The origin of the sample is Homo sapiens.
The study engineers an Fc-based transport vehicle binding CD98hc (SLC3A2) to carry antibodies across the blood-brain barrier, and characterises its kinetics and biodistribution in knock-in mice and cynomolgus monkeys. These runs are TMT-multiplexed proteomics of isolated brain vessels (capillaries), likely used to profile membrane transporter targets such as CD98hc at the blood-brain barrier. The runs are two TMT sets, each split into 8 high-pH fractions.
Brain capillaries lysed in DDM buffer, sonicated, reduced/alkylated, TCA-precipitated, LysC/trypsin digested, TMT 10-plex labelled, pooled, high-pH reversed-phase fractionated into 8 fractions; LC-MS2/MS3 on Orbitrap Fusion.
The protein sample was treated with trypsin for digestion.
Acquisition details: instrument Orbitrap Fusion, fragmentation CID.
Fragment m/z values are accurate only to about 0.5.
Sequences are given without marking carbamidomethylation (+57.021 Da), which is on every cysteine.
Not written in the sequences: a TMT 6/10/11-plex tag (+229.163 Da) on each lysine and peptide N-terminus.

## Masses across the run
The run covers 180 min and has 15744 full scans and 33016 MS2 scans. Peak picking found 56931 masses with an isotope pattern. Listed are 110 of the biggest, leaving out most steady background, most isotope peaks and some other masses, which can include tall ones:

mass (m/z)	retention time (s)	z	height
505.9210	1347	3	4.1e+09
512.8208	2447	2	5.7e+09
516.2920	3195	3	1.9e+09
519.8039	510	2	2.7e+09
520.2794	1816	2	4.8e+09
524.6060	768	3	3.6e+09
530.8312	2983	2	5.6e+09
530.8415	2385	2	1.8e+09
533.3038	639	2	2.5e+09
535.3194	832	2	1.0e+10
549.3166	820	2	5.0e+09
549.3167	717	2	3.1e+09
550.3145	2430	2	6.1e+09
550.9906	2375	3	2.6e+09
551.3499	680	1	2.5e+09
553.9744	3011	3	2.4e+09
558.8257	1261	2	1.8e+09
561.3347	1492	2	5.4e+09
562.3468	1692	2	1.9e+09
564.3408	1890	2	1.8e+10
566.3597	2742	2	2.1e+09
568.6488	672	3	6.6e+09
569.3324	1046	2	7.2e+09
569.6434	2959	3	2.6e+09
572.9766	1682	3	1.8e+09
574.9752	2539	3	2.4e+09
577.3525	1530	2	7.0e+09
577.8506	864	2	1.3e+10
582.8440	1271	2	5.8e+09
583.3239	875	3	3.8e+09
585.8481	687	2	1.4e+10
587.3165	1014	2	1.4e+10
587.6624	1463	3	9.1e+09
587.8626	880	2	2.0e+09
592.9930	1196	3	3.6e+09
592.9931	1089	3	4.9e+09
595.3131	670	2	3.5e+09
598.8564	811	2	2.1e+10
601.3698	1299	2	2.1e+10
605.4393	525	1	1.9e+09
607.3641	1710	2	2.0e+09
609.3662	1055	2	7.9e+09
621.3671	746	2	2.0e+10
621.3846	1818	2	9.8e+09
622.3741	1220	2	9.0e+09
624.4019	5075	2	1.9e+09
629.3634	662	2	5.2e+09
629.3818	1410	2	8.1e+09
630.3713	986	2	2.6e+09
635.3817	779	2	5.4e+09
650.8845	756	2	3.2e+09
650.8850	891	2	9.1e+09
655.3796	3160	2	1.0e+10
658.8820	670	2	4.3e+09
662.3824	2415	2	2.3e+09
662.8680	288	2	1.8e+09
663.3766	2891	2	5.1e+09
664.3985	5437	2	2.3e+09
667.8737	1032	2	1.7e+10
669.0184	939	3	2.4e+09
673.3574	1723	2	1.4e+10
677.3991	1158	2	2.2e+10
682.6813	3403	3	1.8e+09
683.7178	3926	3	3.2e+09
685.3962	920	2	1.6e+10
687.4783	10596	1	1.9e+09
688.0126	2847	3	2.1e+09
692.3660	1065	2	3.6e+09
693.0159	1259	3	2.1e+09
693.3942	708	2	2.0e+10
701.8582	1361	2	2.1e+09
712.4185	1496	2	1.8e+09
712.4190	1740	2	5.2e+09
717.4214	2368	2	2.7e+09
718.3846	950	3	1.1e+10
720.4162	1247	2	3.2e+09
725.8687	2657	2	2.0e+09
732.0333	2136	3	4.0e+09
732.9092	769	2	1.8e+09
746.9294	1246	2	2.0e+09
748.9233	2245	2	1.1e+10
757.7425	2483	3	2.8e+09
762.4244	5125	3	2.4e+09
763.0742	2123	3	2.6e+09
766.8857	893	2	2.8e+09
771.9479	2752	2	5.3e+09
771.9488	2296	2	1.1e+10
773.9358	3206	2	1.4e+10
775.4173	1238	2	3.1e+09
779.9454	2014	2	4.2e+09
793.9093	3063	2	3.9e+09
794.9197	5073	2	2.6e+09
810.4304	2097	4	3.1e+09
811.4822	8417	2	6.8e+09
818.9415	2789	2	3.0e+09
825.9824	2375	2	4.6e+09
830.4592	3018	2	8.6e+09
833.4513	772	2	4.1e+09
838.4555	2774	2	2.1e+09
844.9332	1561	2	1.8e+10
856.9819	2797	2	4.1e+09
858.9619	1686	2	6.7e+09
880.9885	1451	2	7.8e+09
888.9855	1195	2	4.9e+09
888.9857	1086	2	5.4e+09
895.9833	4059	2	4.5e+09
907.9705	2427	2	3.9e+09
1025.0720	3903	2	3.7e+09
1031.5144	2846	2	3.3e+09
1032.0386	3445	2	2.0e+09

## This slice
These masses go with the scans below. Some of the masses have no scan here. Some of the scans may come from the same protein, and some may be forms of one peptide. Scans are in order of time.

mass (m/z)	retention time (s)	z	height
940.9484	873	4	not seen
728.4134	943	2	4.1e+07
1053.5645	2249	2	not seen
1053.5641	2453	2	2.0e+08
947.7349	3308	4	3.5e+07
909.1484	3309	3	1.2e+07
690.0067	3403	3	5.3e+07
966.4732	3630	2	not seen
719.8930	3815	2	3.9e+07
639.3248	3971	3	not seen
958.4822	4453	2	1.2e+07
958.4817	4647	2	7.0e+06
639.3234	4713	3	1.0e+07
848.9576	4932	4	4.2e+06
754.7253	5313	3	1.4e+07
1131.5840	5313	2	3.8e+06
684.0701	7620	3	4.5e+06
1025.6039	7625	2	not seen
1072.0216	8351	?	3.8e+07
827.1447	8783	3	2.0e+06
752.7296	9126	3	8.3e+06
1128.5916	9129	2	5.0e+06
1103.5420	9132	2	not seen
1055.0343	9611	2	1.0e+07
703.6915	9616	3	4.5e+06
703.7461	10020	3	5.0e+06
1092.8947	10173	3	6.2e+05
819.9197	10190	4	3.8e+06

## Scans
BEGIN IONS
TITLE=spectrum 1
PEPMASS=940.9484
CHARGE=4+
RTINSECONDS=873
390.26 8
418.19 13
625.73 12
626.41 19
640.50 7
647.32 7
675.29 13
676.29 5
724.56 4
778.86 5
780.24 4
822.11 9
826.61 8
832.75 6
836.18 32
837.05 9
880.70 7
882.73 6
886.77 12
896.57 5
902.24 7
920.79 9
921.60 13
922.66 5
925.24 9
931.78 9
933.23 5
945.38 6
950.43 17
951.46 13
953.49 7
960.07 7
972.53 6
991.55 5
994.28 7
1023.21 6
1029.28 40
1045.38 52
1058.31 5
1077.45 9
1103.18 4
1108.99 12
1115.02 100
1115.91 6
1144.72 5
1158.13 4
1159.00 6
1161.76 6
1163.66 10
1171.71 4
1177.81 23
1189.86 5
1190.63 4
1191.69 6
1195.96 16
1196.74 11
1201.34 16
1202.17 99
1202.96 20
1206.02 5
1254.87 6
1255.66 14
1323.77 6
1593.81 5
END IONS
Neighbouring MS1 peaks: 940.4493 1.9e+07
Fragment ions: 780.24: y8, 950.43: y10 +P[Oxidation]G, 625.73: y13^2+ +SGR, 826.61: y17^2+, 960.07: y20^2+ +PP[Oxidation]G, 1115.02: y34^3+, 418.19: b2 +GM, 675.29: b5 +P[Oxidation]GS, 1191.69: b22^2+, 390.26: a2, 647.32: a5, 1077.45: y33^3+ or b31-H2O^3+, 676.29: b5 isotope, 951.46: y10 isotope
Interpretation: GMP[Oxidation]GSP[Oxidation]GGP[Oxidation]GSDGKPGPP[Oxidation]GSQGESGRP[Oxidation]GPP[Oxidation]GPSGPR
Confidence in the match: 0.20
Lower-ranked matches: GMP[Oxidation]GSP[Oxidation]GGP[Oxidation]GSDGKP[Oxidation]GPPGSQGESGRP[Oxidation]GPP[Oxidation]GPSGPR (0.05); GMP[Oxidation]GSP[Oxidation]GGPGSDGKP[Oxidation]GP[Oxidation]PGSQGESGRP[Oxidation]GPP[Oxidation]GPSGPR (0.05)
Positional isomers that this scan does not fully resolve.
From: Collagen alpha-1(III) chain (COL3A1, P02461), if the peptide is right

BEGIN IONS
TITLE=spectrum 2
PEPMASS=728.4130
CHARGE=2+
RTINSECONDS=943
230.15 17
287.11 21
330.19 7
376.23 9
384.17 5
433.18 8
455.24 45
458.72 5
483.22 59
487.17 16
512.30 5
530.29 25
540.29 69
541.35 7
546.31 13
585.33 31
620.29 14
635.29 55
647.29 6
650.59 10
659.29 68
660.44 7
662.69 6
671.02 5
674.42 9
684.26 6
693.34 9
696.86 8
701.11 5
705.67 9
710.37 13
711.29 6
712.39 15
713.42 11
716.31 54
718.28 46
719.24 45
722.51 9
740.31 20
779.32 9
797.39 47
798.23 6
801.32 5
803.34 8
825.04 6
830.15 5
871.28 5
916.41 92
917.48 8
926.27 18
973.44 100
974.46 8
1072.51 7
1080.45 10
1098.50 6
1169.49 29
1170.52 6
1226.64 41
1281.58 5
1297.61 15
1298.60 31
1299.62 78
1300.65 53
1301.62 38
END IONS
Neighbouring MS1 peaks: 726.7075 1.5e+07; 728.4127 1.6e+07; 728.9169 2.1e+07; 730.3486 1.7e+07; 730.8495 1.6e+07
Fragment ions: 376.23: y1 +K, 433.18: y2 +G, 546.31: y3 +P[Oxidation], 659.29: y4 +P[Oxidation], 716.31: y5 +G, 803.34: y6 +S, 916.41: y7 +P[Oxidation], 458.72: y7^2+, 973.44: y8 +G, 487.17: y8^2+, 1072.51: y9 +V, 1169.49: y10 +P, 585.33: y10^2+, 287.11: b1 +G, 384.17: b2 +P, 483.22: b3 +V, 540.29: b4 +G, 740.31: b6 +P[Oxidation]S, 797.39: b7 +G, 1080.45: b10 +P[Oxidation]P[Oxidation]G, 635.29: b5-H2O, 779.32: b7-H2O, 455.24: a3, 512.30: a4, 541.35: b4 isotope, 660.44: y4 isotope, 798.23: b7 isotope, 917.48: y7 isotope, 974.46: y8 isotope, 1170.52: y10 isotope
Interpretation: GPVGP[Oxidation]SGP[Oxidation]P[Oxidation]GK
Confidence in the match: 0.90
From: Collagen alpha-1(III) chain (COL3A1, P02461)

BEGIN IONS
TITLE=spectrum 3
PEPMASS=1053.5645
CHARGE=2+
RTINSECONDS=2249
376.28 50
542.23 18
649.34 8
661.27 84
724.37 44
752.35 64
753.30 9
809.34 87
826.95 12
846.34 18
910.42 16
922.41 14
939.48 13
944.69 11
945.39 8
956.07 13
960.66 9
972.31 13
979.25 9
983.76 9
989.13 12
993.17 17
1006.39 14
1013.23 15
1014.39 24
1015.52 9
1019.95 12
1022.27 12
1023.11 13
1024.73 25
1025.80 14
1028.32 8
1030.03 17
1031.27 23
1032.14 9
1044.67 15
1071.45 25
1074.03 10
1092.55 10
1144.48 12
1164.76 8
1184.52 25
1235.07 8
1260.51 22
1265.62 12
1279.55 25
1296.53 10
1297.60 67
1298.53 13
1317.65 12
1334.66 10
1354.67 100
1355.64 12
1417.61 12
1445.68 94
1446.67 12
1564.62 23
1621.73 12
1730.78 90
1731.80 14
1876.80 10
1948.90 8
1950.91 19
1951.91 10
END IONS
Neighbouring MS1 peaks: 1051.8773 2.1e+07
Fragment ions: 376.28: y1 +K, 661.27: y4 +P[Oxidation]GD, 846.34: y6 +GQ, 1014.39: y8 +PA, 1071.45: y9 +G, 1184.52: y10 +P[Oxidation], 1297.60: y11 +P[Oxidation], 649.34: y11^2+, 1354.67: y12 +G, 1564.62: y14 +PI, 1621.73: y15 +G, 910.42: y17^2+ +PT, 542.23: b4, 752.35: b6 +PI, 809.34: b7 +G, 922.41: b8 +P[Oxidation], 1092.55: b10 +P[Oxidation]G, 1260.51: b12 +PA, 1317.65: b13 +G, 1445.68: b14 +Q, 1730.78: b17 +P[Oxidation]GD, 1279.55: y11-H2O, 724.37: a6, 1044.67: precursor-H2O^2+, 753.30: b6 isotope, 1015.52: y8 isotope, 1298.53: y11 isotope, 1355.64: y12 isotope, 1446.67: b14 isotope, 1731.80: b17 isotope
Interpretation: GPTGPIGP[Oxidation]P[Oxidation]GPAGQP[Oxidation]GDK
Confidence in the match: 0.75
From: Collagen alpha-1(III) chain (COL3A1, P02461), if the peptide is right

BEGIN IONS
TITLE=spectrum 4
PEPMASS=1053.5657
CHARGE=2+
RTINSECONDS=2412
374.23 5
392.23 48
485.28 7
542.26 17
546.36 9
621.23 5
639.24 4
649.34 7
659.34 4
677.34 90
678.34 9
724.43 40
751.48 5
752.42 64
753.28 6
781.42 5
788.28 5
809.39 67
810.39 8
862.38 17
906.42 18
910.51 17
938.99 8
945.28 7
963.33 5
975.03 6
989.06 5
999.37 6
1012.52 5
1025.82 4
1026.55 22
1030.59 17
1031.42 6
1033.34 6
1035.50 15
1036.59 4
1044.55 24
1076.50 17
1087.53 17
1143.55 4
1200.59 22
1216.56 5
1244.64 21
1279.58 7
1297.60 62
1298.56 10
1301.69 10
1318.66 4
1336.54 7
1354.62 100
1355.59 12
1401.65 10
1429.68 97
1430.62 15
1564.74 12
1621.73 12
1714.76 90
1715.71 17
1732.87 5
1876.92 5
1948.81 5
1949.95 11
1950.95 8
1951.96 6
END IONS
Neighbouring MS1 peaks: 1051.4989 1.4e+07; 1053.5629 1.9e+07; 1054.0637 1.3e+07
Fragment ions: nothing assigned
Interpretation: no confident match

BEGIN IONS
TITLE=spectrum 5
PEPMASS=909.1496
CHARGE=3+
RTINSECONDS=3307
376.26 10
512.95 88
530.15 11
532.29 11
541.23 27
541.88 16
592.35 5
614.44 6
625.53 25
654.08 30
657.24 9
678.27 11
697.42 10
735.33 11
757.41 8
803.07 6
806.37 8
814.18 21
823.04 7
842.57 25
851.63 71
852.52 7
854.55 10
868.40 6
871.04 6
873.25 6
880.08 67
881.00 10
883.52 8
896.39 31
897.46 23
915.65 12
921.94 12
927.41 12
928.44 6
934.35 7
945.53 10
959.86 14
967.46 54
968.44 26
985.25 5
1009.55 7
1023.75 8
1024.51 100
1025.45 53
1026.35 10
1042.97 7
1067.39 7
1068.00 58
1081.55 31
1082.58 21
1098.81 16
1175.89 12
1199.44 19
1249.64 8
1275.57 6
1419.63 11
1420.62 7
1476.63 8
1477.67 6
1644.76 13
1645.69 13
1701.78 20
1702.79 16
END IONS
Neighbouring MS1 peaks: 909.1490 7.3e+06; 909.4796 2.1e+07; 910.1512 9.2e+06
Fragment ions: 376.26: y1 +K, 532.29: y3 +GV, 757.41: y5 +PQ, 927.41: y7 +P[Oxidation]G, 1081.55: y9 +GP, 541.23: y9^2+, 1249.64: y11 +PA, 625.53: y11^2+, 654.08: y12^2+ +G, 697.42: y13^2+ +S, 803.07: y16^2+ +PGG, 880.08: y18^2+ +GP, 915.65: y19^2+ +A, 1098.81: y23^2+, 530.15: b4, 896.39: b8, 967.46: b9 +A, 1275.57: b13, 1419.63: b15 +GS, 1476.63: b16 +G, 1644.76: b18 +PA, 823.04: b18^2+, 1175.89: b26^2+, 871.04: y18-H2O^2+, 868.40: a8, 512.95: y8^2+ or b10^2+, 842.57: b19-H2O^2+ or y17-H2O^2+, 851.63: y17^2+ or b19^2+, 1024.51: y8 or b10, 1701.78: b19 or y17, 897.46: b8 isotope, 928.44: y7 isotope, 968.44: b9 isotope, 1082.58: y9 isotope, 1420.62: b15 isotope, 1477.67: b16 isotope, 1645.69: b18 isotope
Interpretation: GEGGPP[Oxidation]GVAGPPGGSGPAGPP[Oxidation]GPQGVK
Confidence in the match: 0.70
From: Collagen alpha-1(III) chain (COL3A1, P02461), if the peptide is right

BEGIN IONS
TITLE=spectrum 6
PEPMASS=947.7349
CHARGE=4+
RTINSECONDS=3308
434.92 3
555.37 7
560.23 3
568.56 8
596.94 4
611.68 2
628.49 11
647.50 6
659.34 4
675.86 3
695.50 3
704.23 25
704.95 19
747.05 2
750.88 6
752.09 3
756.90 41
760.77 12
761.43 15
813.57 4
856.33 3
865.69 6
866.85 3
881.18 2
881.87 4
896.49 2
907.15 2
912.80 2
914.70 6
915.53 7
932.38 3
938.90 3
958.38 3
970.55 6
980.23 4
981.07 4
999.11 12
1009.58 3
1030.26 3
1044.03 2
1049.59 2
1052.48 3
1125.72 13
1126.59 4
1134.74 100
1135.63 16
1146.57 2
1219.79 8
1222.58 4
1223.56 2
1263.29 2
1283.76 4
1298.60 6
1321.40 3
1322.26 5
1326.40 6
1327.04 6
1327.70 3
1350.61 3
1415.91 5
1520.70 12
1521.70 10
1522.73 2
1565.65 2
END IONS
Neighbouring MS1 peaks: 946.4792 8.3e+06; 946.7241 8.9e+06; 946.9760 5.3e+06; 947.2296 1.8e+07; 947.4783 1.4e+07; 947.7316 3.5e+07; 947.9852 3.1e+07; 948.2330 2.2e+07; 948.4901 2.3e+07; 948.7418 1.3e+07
Fragment ions: 659.34: y4, 958.38: y7 +P[Oxidation]GE, 999.11: y16^2+, 1134.74: y19^2+ +P[Oxidation]GT, 756.90: y19^3+, 1219.79: y21^2+ +GL, 1283.76: y22^2+ +Q, 560.23: b4, 1052.48: b9, 1222.58: b11 +GL, 1350.61: b12 +Q, 704.23: b13^2+ +G, 1520.70: b14 +L, 760.77: b14^2+, 1415.91: b26^2+, 1125.72: y19-H2O^2+, 1223.56: b11 isotope, 1521.70: b14 isotope
Interpretation: GDTGPP[Oxidation]GPQGLQGLP[Oxidation]GTGGPP[Oxidation]GENGKP[Oxidation]GEP[Oxidation]GP[Oxidation]K
Confidence in the match: 0.30
From: Collagen alpha-1(III) chain (COL3A1, P02461), if the peptide is right

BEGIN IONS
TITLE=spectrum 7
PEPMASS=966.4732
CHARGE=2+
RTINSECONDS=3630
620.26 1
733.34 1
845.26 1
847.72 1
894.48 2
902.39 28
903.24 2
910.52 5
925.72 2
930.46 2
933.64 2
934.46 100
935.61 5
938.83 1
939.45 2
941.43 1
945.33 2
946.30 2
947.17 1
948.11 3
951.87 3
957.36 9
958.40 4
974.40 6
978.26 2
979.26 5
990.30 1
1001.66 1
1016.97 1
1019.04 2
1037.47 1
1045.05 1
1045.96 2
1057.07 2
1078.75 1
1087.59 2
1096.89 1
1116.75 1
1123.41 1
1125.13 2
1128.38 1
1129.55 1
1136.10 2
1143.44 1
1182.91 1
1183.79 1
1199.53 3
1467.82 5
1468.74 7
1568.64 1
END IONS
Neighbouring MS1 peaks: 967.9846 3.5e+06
Fragment ions: 974.40: y10, 1199.53: b11
Interpretation: GEM[Oxidation]GPAGIP[Oxidation]GAP[Oxidation]GLM[Oxidation]GAR
Confidence in the match: 0.30
Lower-ranked matches: GEMGP[Oxidation]AGIP[Oxidation]GAP[Oxidation]GLM[Oxidation]GAR (0.10)
Positional isomers that this scan does not fully resolve.
From: Collagen alpha-1(III) chain (COL3A1, P02461), if the peptide is right

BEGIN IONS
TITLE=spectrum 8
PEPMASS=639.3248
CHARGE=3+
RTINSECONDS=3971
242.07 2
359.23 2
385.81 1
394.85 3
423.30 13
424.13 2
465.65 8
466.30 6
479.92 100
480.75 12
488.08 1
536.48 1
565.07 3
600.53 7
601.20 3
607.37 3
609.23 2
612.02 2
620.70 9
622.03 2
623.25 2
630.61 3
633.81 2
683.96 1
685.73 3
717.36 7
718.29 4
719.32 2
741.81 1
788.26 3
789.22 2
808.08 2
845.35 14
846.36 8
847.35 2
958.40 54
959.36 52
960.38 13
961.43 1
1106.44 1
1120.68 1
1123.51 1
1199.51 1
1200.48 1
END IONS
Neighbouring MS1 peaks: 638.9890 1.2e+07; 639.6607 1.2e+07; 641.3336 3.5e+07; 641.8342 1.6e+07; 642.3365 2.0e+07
Fragment ions: 423.30: y9^2+, 479.92: y10^2+ +P[Oxidation], 685.73: b13^2+, 845.35: b7 or y9, 958.40: y10 or b8
Interpretation: GEM[Oxidation]GPAGIP[Oxidation]GAP[Oxidation]GLMGAR
Confidence in the match: 0.30
From: Collagen alpha-1(III) chain (COL3A1, P02461), if the peptide is right

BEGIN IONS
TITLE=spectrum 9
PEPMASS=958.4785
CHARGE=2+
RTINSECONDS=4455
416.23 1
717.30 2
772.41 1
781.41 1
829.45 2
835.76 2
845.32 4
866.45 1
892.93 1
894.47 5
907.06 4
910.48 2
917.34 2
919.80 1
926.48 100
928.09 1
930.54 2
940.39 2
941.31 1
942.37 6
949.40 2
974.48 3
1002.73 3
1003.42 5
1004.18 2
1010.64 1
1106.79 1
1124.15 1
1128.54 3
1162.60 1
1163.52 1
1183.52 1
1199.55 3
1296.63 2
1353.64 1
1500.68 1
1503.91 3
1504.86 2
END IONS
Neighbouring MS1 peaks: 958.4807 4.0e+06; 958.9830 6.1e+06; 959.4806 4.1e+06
Fragment ions: nothing assigned
Interpretation: unidentified

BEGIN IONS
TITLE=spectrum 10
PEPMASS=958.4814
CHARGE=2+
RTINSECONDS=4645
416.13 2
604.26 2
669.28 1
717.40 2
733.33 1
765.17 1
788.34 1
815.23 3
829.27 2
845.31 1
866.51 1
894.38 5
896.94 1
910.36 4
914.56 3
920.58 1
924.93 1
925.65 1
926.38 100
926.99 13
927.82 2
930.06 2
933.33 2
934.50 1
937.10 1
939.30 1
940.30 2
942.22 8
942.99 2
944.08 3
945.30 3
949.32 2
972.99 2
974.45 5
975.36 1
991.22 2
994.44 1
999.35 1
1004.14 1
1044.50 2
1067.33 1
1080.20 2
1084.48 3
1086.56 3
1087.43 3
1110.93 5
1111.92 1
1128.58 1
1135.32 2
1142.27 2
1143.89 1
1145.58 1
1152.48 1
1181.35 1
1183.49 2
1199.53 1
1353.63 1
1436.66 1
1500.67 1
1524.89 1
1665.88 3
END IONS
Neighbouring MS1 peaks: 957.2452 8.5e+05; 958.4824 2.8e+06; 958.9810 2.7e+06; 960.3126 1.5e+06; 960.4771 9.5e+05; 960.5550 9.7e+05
Fragment ions: nothing assigned
Interpretation: no reliable match

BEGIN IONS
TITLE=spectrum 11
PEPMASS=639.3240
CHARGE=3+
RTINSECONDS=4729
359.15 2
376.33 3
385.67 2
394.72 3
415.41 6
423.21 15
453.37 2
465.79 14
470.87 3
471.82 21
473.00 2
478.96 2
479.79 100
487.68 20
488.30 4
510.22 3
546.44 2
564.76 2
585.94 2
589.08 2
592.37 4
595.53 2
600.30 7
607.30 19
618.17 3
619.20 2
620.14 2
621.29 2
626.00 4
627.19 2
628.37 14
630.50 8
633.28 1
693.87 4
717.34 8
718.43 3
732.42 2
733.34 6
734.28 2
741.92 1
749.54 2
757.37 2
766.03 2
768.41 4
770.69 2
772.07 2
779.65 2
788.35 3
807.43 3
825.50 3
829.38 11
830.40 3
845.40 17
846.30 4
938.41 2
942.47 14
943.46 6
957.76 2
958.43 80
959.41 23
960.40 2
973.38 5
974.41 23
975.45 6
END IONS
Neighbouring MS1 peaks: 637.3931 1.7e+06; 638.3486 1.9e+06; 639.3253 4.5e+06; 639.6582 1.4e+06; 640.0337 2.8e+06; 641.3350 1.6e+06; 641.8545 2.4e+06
Fragment ions: 717.34: y7, 788.35: y8 +A, 845.40: y9 +G, 423.21: y9^2+, 942.47: y10 +P, 471.82: y10^2+, 733.34: b5, 974.41: b8 +AGI, 487.68: b8^2+, 600.30: b11^2+ +PGA, 718.43: y7 isotope, 734.28: b5 isotope, 846.30: y9 isotope, 943.46: y10 isotope, 975.45: b8 isotope
Interpretation: GEM[Oxidation]GP[Oxidation]AGIPGAP[Oxidation]GLMGAR
Confidence in the match: 0.30
From: Collagen alpha-1(III) chain (COL3A1, P02461), if the peptide is right

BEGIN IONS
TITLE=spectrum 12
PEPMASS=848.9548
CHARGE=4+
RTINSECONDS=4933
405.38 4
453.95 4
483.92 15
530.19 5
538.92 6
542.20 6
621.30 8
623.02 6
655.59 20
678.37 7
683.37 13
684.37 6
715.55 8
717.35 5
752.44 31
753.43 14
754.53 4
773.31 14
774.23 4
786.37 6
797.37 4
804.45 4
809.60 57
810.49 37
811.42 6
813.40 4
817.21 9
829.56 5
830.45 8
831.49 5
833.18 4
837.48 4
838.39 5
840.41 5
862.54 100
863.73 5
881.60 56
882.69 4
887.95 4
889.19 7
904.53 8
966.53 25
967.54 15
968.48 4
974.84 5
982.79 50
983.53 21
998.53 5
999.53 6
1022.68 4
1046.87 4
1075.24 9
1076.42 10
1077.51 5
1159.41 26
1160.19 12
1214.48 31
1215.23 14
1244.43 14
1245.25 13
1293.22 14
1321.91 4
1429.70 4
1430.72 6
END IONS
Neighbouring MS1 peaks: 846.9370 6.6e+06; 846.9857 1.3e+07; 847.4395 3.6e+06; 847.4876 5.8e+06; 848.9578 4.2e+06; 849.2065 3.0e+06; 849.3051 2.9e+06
Fragment ions: 683.37: y7, 966.53: y10 +P[Oxidation]GL, 483.92: y10^2+, 982.79: y19^2+, 655.59: y19^3+, 1046.87: y20^2+ +Q, 1075.24: y21^2+ +G, 1159.41: y23^2+ +PA, 773.31: y23^3+, 1244.43: y25^2+ +P[Oxidation]G, 862.54: y26^3+ +P, 881.60: y27^3+ +G, 542.20: b4, 752.44: b6 +PI, 809.60: b7 +G, 1429.70: b14, 715.55: b14^2+, 1214.48: b23^2+, 621.30: b5-H2O, 1076.42: b10 or y12-H2O, 684.37: y7 isotope, 753.43: b6 isotope, 810.49: b7 isotope, 967.54: y10 isotope
Interpretation: GPTGPIGPP[Oxidation]GPAGQPGDKGEGGAP[Oxidation]GLP[Oxidation]GIAGPR
Confidence in the match: 0.35
From: Collagen alpha-1(III) chain (COL3A1, P02461), if the peptide is right

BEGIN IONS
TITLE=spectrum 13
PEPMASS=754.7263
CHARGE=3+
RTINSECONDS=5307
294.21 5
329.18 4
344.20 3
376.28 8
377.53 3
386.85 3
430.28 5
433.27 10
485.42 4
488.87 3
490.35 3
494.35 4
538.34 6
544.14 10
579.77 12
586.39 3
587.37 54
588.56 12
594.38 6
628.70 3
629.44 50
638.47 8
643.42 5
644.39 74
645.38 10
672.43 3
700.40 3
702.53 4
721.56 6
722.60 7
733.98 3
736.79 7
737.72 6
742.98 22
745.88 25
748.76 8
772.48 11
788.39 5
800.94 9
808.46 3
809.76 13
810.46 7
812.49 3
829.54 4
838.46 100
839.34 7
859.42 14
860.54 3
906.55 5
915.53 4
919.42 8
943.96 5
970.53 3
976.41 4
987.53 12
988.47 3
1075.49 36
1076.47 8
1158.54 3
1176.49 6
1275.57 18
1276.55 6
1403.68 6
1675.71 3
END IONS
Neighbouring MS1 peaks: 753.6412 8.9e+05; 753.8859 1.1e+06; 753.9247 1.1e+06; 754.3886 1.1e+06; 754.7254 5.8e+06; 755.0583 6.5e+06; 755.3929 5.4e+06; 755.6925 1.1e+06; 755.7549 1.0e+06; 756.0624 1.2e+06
Fragment ions: 376.28: y1 +K, 433.27: y2 +G, 490.35: y3 +G, 587.37: y4 +P, 294.21: y4^2+, 644.39: y5 +G, 772.48: y6 +Q, 386.85: y6^2+, 859.42: y7 +S, 430.28: y7^2+, 987.53: y8 +Q, 494.35: y8^2+, 544.14: y9^2+ +V, 594.38: y10^2+ +T, 672.43: y12^2+ +GV, 788.39: b4, 919.42: b5 +M, 976.41: b6 +G, 1075.49: b7 +V, 1176.49: b8 +T, 1275.57: b9 +V, 638.47: b9^2+, 1403.68: b10 +Q, 702.53: b10^2+, 745.88: b11^2+ +S, 809.76: b12^2+ +Q, 1675.71: b13 +G, 838.46: b13^2+, 915.53: b15^2+ +PG, 970.53: y8-NH3, 485.42: y8-H2O^2+, 1158.54: b8-H2O, 579.77: b8-H2O^2+, 629.44: b9-H2O^2+, 800.94: b12-H2O^2+, 829.54: b13-H2O^2+, 906.55: b15-H2O^2+, 748.76: precursor-H2O^3+, 588.56: y4 isotope, 645.38: y5 isotope, 860.54: y7 isotope, 988.47: y8 isotope, 1076.47: b7 isotope, 1276.55: b9 isotope
Interpretation: EDQWMGVTVQSQGPGGK
Confidence in the match: 0.99
From: Integrin alpha-6 (ITGA6, P23229)

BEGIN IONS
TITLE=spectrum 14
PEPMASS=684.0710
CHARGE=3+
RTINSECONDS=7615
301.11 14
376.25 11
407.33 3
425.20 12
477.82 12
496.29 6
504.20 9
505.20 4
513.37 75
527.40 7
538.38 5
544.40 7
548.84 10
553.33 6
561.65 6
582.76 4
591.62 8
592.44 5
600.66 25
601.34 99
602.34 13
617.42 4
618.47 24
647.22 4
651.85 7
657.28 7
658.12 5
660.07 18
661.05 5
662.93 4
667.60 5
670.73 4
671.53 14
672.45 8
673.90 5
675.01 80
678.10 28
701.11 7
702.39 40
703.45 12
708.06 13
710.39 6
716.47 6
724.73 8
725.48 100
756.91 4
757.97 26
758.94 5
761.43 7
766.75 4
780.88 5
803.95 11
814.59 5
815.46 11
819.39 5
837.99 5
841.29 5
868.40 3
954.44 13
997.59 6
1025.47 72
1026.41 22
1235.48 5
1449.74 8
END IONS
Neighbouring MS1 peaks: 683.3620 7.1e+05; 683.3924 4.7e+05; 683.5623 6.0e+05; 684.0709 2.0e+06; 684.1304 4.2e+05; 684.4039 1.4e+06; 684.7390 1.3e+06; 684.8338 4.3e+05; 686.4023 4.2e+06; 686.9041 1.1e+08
Fragment ions: 376.25: y1 +K, 601.34: y3 +PQ, 301.11: y3^2+, 702.39: y4 +T, 815.46: y5 +I, 548.84: y8^2+ +APL, 841.29: b6, 954.44: b7 +I, 477.82: b7^2+, 1025.47: b8 +A, 561.65: b9^2+ +P, 1235.48: b10 +L, 618.47: b10^2+, 675.01: b11^2+ +I, 1449.74: b12 +T, 725.48: b12^2+, 837.99: b14^2+ +PQ, 716.47: b12-H2O^2+, 504.20: y2 or b8-H2O^2+, 513.37: b8^2+ or y7^2+, 678.10: precursor-H2O^3+, 602.34: y3 isotope, 703.45: y4 isotope, 1026.41: b8 isotope
Interpretation: PQDGDVIAPLITPQK
Confidence in the match: 0.99
From: Deoxynucleoside triphosphate triphosphohydrolase SAMHD1 (SAMHD1, Q9Y3Z3)

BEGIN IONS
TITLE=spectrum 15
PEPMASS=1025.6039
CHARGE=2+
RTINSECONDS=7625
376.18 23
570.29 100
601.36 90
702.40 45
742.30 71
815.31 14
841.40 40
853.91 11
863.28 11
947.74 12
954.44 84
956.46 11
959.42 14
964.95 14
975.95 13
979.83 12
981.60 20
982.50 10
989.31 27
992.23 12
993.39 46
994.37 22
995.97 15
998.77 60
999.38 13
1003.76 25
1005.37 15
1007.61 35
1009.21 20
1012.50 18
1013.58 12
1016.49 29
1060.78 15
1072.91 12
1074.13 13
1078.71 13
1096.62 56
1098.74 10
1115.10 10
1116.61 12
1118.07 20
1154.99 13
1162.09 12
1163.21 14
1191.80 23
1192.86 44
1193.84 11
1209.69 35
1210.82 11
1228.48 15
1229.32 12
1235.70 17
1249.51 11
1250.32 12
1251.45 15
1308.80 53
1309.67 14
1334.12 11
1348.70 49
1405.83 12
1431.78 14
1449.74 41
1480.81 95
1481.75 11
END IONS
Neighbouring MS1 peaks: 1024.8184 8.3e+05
Same neutral mass as scan 14, in a different charge state and at about the same time. The peaks in common include scan 14's b6, b7, b10, b12, y1, y3 and y4.
Fragment ions: 376.18: y1 +K, 601.36: y3 +PQ, 702.40: y4 +T, 1096.62: y8, 1209.69: y9 +I, 1308.80: y10 +V, 1480.81: y12 +GD, 570.29: b3 +PQD, 742.30: b5 +GD, 841.40: b6 +V, 954.44: b7 +I, 1235.70: b10 +APL, 1348.70: b11 +I, 1449.74: b12 +T, 1405.83: y11-H2O, 1431.78: b12-H2O, 1016.49: precursor-H2O^2+, 1210.82: y9 isotope, 1309.67: y10 isotope, 1481.75: y12 isotope
Interpretation: PQDGDVIAPLITPQK
Confidence in the match: 0.98
From: Deoxynucleoside triphosphate triphosphohydrolase SAMHD1 (SAMHD1, Q9Y3Z3)

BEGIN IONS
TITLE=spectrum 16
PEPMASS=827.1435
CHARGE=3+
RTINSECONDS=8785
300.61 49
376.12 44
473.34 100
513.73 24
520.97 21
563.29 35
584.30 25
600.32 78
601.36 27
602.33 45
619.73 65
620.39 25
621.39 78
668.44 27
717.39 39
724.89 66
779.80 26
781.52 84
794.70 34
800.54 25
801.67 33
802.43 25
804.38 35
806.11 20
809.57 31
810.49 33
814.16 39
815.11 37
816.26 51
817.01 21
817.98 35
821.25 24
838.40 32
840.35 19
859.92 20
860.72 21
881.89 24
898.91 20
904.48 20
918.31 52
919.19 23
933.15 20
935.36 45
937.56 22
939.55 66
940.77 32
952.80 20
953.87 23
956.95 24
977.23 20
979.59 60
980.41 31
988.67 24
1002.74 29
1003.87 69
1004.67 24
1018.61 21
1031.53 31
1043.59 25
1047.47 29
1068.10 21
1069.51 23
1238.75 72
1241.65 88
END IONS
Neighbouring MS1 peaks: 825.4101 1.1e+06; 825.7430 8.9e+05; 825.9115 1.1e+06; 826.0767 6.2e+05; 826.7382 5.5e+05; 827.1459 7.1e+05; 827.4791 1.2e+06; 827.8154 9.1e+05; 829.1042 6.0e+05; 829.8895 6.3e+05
Fragment ions: 376.12: y1 +K, 473.34: y2 +P, 602.33: y3 +E, 717.39: y4 +D, 804.38: y5 +S, 918.31: y6 +N, 1031.53: y7 +L, 1241.65: y9 +PI, 621.39: y9^2+, 840.35: y13^2+, 1047.47: y17^2+, 600.32: b3 +RVN[Deamidated], 300.61: b3^2+, 800.54: b5 +SL, 513.73: b7^2+ +PE, 563.29: b8^2+ +V, 1238.75: b9 +L, 619.73: b9^2+, 668.44: b10^2+ +P, 724.89: b11^2+ +I, 781.52: b12^2+ +L, 838.40: b13^2+ +N, 881.89: b14^2+ +S, 939.55: b15^2+ +D, 1003.87: b16^2+ +E, 584.30: y3-H2O, 1043.59: b17-H2O^2+, 821.25: precursor-H2O^3+, 601.36: b3 isotope, 919.19: y6 isotope
Interpretation: RVN[Deamidated]SLPEVLPILNSDEPK
Confidence in the match: 0.80
Lower-ranked matches: R[Deamidated]VNSLPEVLPILNSDEPK (0.05)
Positional isomers that this scan does not fully resolve.
From: Integrin alpha-6 (ITGA6, P23229)

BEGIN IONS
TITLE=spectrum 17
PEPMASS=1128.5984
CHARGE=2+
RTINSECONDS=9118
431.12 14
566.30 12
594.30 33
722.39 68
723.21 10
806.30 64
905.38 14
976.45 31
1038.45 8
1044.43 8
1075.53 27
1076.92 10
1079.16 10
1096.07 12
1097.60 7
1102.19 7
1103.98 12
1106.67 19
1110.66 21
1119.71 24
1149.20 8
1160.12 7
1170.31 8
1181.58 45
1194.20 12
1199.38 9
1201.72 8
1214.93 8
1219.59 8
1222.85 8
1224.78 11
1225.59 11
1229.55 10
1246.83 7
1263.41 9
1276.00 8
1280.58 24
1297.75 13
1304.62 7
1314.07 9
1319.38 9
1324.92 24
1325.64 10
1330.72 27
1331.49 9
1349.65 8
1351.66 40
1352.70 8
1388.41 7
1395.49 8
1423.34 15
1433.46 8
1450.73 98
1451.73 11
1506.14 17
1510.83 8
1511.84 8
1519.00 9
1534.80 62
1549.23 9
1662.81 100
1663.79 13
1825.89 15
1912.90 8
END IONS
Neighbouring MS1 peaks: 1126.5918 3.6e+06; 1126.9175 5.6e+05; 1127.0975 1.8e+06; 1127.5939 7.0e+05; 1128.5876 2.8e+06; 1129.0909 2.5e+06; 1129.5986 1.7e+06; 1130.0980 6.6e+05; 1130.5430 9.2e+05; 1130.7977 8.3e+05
Fragment ions: 722.39: y6, 1181.58: y11, 1280.58: y12 +V, 1351.66: y13 +A, 1450.73: y14 +V, 1662.81: y16 +PD, 1825.89: y17 +Y, 1912.90: y18 +S, 431.12: b2 +NS, 594.30: b3 +Y, 806.30: b5 +PD, 905.38: b6 +V, 976.45: b7 +A, 1075.53: b8 +V, 1219.59: b10 +GS, 1534.80: b13 +LSD, 1201.72: b10-H2O, 566.30: a3, 1304.62: a11, 1119.71: precursor-H2O^2+, 723.21: y6 isotope, 1352.70: y13 isotope, 1451.73: y14 isotope, 1663.79: y16 isotope
Interpretation: NSYPDVAVGSLSDSVTIFR
Confidence in the match: 0.90
From: Integrin alpha-6 (ITGA6, P23229)

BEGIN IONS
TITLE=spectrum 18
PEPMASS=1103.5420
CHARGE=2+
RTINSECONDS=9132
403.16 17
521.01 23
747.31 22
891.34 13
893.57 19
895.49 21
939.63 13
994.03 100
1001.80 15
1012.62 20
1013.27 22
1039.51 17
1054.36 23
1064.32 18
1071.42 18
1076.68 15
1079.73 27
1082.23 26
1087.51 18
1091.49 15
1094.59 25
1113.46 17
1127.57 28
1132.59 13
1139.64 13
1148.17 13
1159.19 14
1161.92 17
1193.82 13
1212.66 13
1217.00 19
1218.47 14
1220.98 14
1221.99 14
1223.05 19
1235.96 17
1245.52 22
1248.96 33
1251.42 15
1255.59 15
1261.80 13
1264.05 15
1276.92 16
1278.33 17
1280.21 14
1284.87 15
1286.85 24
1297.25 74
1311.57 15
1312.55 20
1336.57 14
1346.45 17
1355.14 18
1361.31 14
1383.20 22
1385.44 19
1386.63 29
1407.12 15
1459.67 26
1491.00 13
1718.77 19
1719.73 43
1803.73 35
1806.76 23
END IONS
Fragment ions: nothing assigned
Interpretation: no peptide assigned

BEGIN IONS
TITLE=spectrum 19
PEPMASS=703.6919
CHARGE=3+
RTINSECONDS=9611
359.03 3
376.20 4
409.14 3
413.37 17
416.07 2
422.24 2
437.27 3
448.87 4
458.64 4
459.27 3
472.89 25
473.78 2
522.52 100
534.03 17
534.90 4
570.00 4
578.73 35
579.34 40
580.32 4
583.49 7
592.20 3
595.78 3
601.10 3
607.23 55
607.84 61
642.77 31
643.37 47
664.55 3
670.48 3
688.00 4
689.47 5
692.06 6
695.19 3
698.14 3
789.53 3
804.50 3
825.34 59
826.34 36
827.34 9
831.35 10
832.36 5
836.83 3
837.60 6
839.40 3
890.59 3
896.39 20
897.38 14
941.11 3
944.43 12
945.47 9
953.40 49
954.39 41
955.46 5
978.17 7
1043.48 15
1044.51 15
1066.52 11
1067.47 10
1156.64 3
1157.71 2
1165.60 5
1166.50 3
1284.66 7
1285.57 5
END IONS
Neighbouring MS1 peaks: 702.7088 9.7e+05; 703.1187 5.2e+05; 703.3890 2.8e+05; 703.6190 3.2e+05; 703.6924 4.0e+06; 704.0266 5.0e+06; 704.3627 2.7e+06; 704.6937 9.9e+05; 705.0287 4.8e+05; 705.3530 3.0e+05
Fragment ions: 437.27: y3 +FDR, 825.34: y6 +PQY, 413.37: y6^2+, 896.39: y7 +A, 953.40: y8 +G, 1066.52: y9 +I, 534.03: y9^2+, 1165.60: y10 +V, 583.49: y10^2+, 831.35: b5, 944.43: b6 +I, 472.89: b6^2+, 1043.48: b7 +V, 1156.64: b8 +I, 578.73: b8^2+, 607.23: b9^2+ +G, 1284.66: b10 +A, 642.77: b10^2+, 826.34: y6 isotope, 832.36: b5 isotope, 897.38: y7 isotope, 945.47: b6 isotope, 1157.71: b8 isotope, 1166.50: y10 isotope, 1285.57: b10 isotope
Interpretation: DGWQDIVIGAPQYFDR
Confidence in the match: 0.90
From: Integrin alpha-6 (ITGA6, P23229)

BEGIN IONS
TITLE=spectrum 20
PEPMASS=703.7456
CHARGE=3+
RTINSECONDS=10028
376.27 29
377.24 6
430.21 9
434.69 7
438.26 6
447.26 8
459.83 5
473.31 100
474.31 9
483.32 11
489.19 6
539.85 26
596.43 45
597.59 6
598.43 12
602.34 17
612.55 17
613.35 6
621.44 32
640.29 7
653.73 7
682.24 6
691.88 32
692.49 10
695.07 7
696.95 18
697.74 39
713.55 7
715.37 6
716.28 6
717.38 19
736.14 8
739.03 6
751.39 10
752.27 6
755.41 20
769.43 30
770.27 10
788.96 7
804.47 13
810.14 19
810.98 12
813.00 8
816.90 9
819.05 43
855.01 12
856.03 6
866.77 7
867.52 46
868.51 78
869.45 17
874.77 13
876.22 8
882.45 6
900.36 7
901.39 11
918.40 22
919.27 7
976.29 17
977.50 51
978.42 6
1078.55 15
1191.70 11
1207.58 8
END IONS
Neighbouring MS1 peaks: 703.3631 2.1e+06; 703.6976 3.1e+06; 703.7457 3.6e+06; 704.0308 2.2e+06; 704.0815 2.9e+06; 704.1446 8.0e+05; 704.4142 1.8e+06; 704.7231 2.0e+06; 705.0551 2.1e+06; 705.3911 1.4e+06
Fragment ions: 376.27: y1 +K, 473.31: y2 +P, 602.34: y3 +E, 717.38: y4 +D, 804.47: y5 +S, 918.40: y6 +N, 459.83: y6^2+, 621.44: y9^2+ +PIL, 430.21: b2 +SL, 755.41: b5 +PEV, 868.51: b6 +L, 483.32: b7^2+ +P, 1078.55: b8 +I, 539.85: b8^2+, 1191.70: b9 +L, 596.43: b9^2+, 696.95: b11^2+ +NS, 819.05: b13^2+ +DE, 867.52: b14^2+ +P, 900.36: y6-H2O, 901.39: y6-NH3, 612.55: y9-H2O^2+, 810.14: b13-H2O^2+, 697.74: precursor-H2O^3+, 377.24: y1 isotope, 474.31: y2 isotope, 869.45: b6 isotope, 919.27: y6 isotope
Interpretation: SLPEVLPILNSDEPK
Confidence in the match: 0.99
From: Integrin alpha-6 (ITGA6, P23229)

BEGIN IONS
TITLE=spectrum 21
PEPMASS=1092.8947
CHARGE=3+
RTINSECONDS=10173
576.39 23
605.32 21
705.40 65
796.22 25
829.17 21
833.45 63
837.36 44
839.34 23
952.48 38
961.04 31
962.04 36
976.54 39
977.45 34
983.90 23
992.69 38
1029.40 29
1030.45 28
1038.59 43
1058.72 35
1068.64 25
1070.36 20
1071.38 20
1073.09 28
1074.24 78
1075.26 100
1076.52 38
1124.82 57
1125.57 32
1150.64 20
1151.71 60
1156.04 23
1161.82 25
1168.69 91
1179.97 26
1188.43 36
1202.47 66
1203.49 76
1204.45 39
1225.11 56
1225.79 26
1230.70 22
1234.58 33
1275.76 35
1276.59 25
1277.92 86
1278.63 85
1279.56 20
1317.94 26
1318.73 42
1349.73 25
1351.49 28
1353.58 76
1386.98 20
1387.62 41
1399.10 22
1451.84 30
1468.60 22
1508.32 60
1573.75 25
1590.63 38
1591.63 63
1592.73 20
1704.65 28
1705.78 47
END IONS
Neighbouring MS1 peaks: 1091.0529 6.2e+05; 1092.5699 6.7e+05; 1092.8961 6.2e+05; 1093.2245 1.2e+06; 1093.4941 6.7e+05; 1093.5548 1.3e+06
Fragment ions: 576.39: y3 +AEK, 705.40: y4 +E, 976.54: y7 +GTL, 1275.76: y10 +SIV, 1202.47: b8, 1590.63: b12, 1704.65: b13 +N, 1179.97: b20^2+, 1351.49: b23^2+ +TLE, 1386.98: b24^2+ +A, 1070.36: b7-H2O, 1071.38: b7-NH3, 1353.58: b10-NH3, 1276.59: y10 isotope
Interpretation: SCFEYTANPAGYNPSISIVGTLEAEK
Confidence in the match: 0.90
From: Integrin alpha-6 (ITGA6, P23229)

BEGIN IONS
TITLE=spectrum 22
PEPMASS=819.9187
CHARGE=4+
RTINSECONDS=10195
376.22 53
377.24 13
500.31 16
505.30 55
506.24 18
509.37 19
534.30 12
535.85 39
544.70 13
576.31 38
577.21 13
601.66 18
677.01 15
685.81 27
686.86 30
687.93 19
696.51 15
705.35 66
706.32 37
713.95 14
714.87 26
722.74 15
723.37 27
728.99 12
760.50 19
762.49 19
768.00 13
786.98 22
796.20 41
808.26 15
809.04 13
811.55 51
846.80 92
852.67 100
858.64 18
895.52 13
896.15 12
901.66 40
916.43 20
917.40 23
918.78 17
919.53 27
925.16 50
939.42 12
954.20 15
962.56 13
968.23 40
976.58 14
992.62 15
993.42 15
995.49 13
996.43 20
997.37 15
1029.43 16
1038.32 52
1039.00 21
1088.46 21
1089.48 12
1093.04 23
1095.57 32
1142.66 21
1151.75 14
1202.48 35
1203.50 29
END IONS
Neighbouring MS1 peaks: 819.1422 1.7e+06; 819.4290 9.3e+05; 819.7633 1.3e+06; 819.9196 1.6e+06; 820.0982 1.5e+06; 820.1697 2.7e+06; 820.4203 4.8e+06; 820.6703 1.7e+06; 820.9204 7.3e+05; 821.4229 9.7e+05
The same neutral mass as scan 21, at another charge and at about the same time. Shared peaks include that scan's b8, y3, y4 and y7.
Fragment ions: 376.22: y1 +K, 505.30: y2 +E, 576.31: y3 +A, 705.35: y4 +E, 919.53: y6 +TL, 976.58: y7 +G, 786.98: y13^2+, 954.20: y16^2+ +GYN, 1038.32: y18^2+ +PA, 1095.57: y19^2+ +N, 1088.46: b7, 1202.48: b8 +N, 852.67: b13^2+, 901.66: b14^2+ +P, 916.43: b5 or y15-H2O^2+, 377.24: y1 isotope, 506.24: y2 isotope, 577.21: y3 isotope, 706.32: y4 isotope, 1089.48: b7 isotope, 1203.50: b8 isotope
Interpretation: SCFEYTANPAGYNPSISIVGTLEAEK
Confidence in the match: 0.90
From: Integrin alpha-6 (ITGA6, P23229)

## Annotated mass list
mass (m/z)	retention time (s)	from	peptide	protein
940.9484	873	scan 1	GMP[Oxidation]GSP[Oxidation]GGP[Oxidation]GSDGKPGPP[Oxidation]GSQGESGRP[Oxidation]GPP[Oxidation]GPSGPR (only a guess)	COL3A1, if the peptide is right
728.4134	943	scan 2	GPVGP[Oxidation]SGP[Oxidation]P[Oxidation]GK	COL3A1
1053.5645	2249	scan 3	GPTGPIGP[Oxidation]P[Oxidation]GPAGQP[Oxidation]GDK (uncertain)	COL3A1, if the peptide is right
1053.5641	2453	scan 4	unlabelled	-
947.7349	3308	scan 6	GDTGPP[Oxidation]GPQGLQGLP[Oxidation]GTGGPP[Oxidation]GENGKP[Oxidation]GEP[Oxidation]GP[Oxidation]K (only a guess)	COL3A1, if the peptide is right
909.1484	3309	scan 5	GEGGPP[Oxidation]GVAGPPGGSGPAGPP[Oxidation]GPQGVK (uncertain)	COL3A1, if the peptide is right
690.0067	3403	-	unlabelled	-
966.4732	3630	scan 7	GEM[Oxidation]GPAGIP[Oxidation]GAP[Oxidation]GLM[Oxidation]GAR (only a guess)	COL3A1, if the peptide is right
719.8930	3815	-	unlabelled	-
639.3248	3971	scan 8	GEM[Oxidation]GPAGIP[Oxidation]GAP[Oxidation]GLMGAR (only a guess)	COL3A1, if the peptide is right
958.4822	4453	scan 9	unlabelled	-
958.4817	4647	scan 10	unlabelled	-
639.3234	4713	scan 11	GEM[Oxidation]GP[Oxidation]AGIPGAP[Oxidation]GLMGAR (only a guess)	COL3A1, if the peptide is right
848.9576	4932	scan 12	GPTGPIGPP[Oxidation]GPAGQPGDKGEGGAP[Oxidation]GLP[Oxidation]GIAGPR (only a guess)	COL3A1, if the peptide is right
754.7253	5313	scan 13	EDQWMGVTVQSQGPGGK	ITGA6
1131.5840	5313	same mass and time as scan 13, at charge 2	EDQWMGVTVQSQGPGGK	ITGA6
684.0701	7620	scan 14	PQDGDVIAPLITPQK	SAMHD1
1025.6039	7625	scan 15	PQDGDVIAPLITPQK	SAMHD1
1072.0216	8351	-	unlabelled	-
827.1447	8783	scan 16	RVN[Deamidated]SLPEVLPILNSDEPK (site uncertain)	ITGA6
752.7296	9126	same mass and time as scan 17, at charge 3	NSYPDVAVGSLSDSVTIFR	ITGA6
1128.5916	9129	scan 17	NSYPDVAVGSLSDSVTIFR	ITGA6
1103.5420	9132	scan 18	unlabelled	-
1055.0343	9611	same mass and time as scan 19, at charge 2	DGWQDIVIGAPQYFDR	ITGA6
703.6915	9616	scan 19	DGWQDIVIGAPQYFDR	ITGA6
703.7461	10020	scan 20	SLPEVLPILNSDEPK	ITGA6
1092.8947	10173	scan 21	SCFEYTANPAGYNPSISIVGTLEAEK	ITGA6
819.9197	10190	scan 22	SCFEYTANPAGYNPSISIVGTLEAEK	ITGA6

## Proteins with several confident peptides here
- Scans 13, 16, 17, 19, 20, 21 and 22: 6 peptides of Integrin alpha-6 (ITGA6, P23229). These scans cover residues 111-127, 367-382, 484-502, 540-565 and 635-652 of its 1130 residues.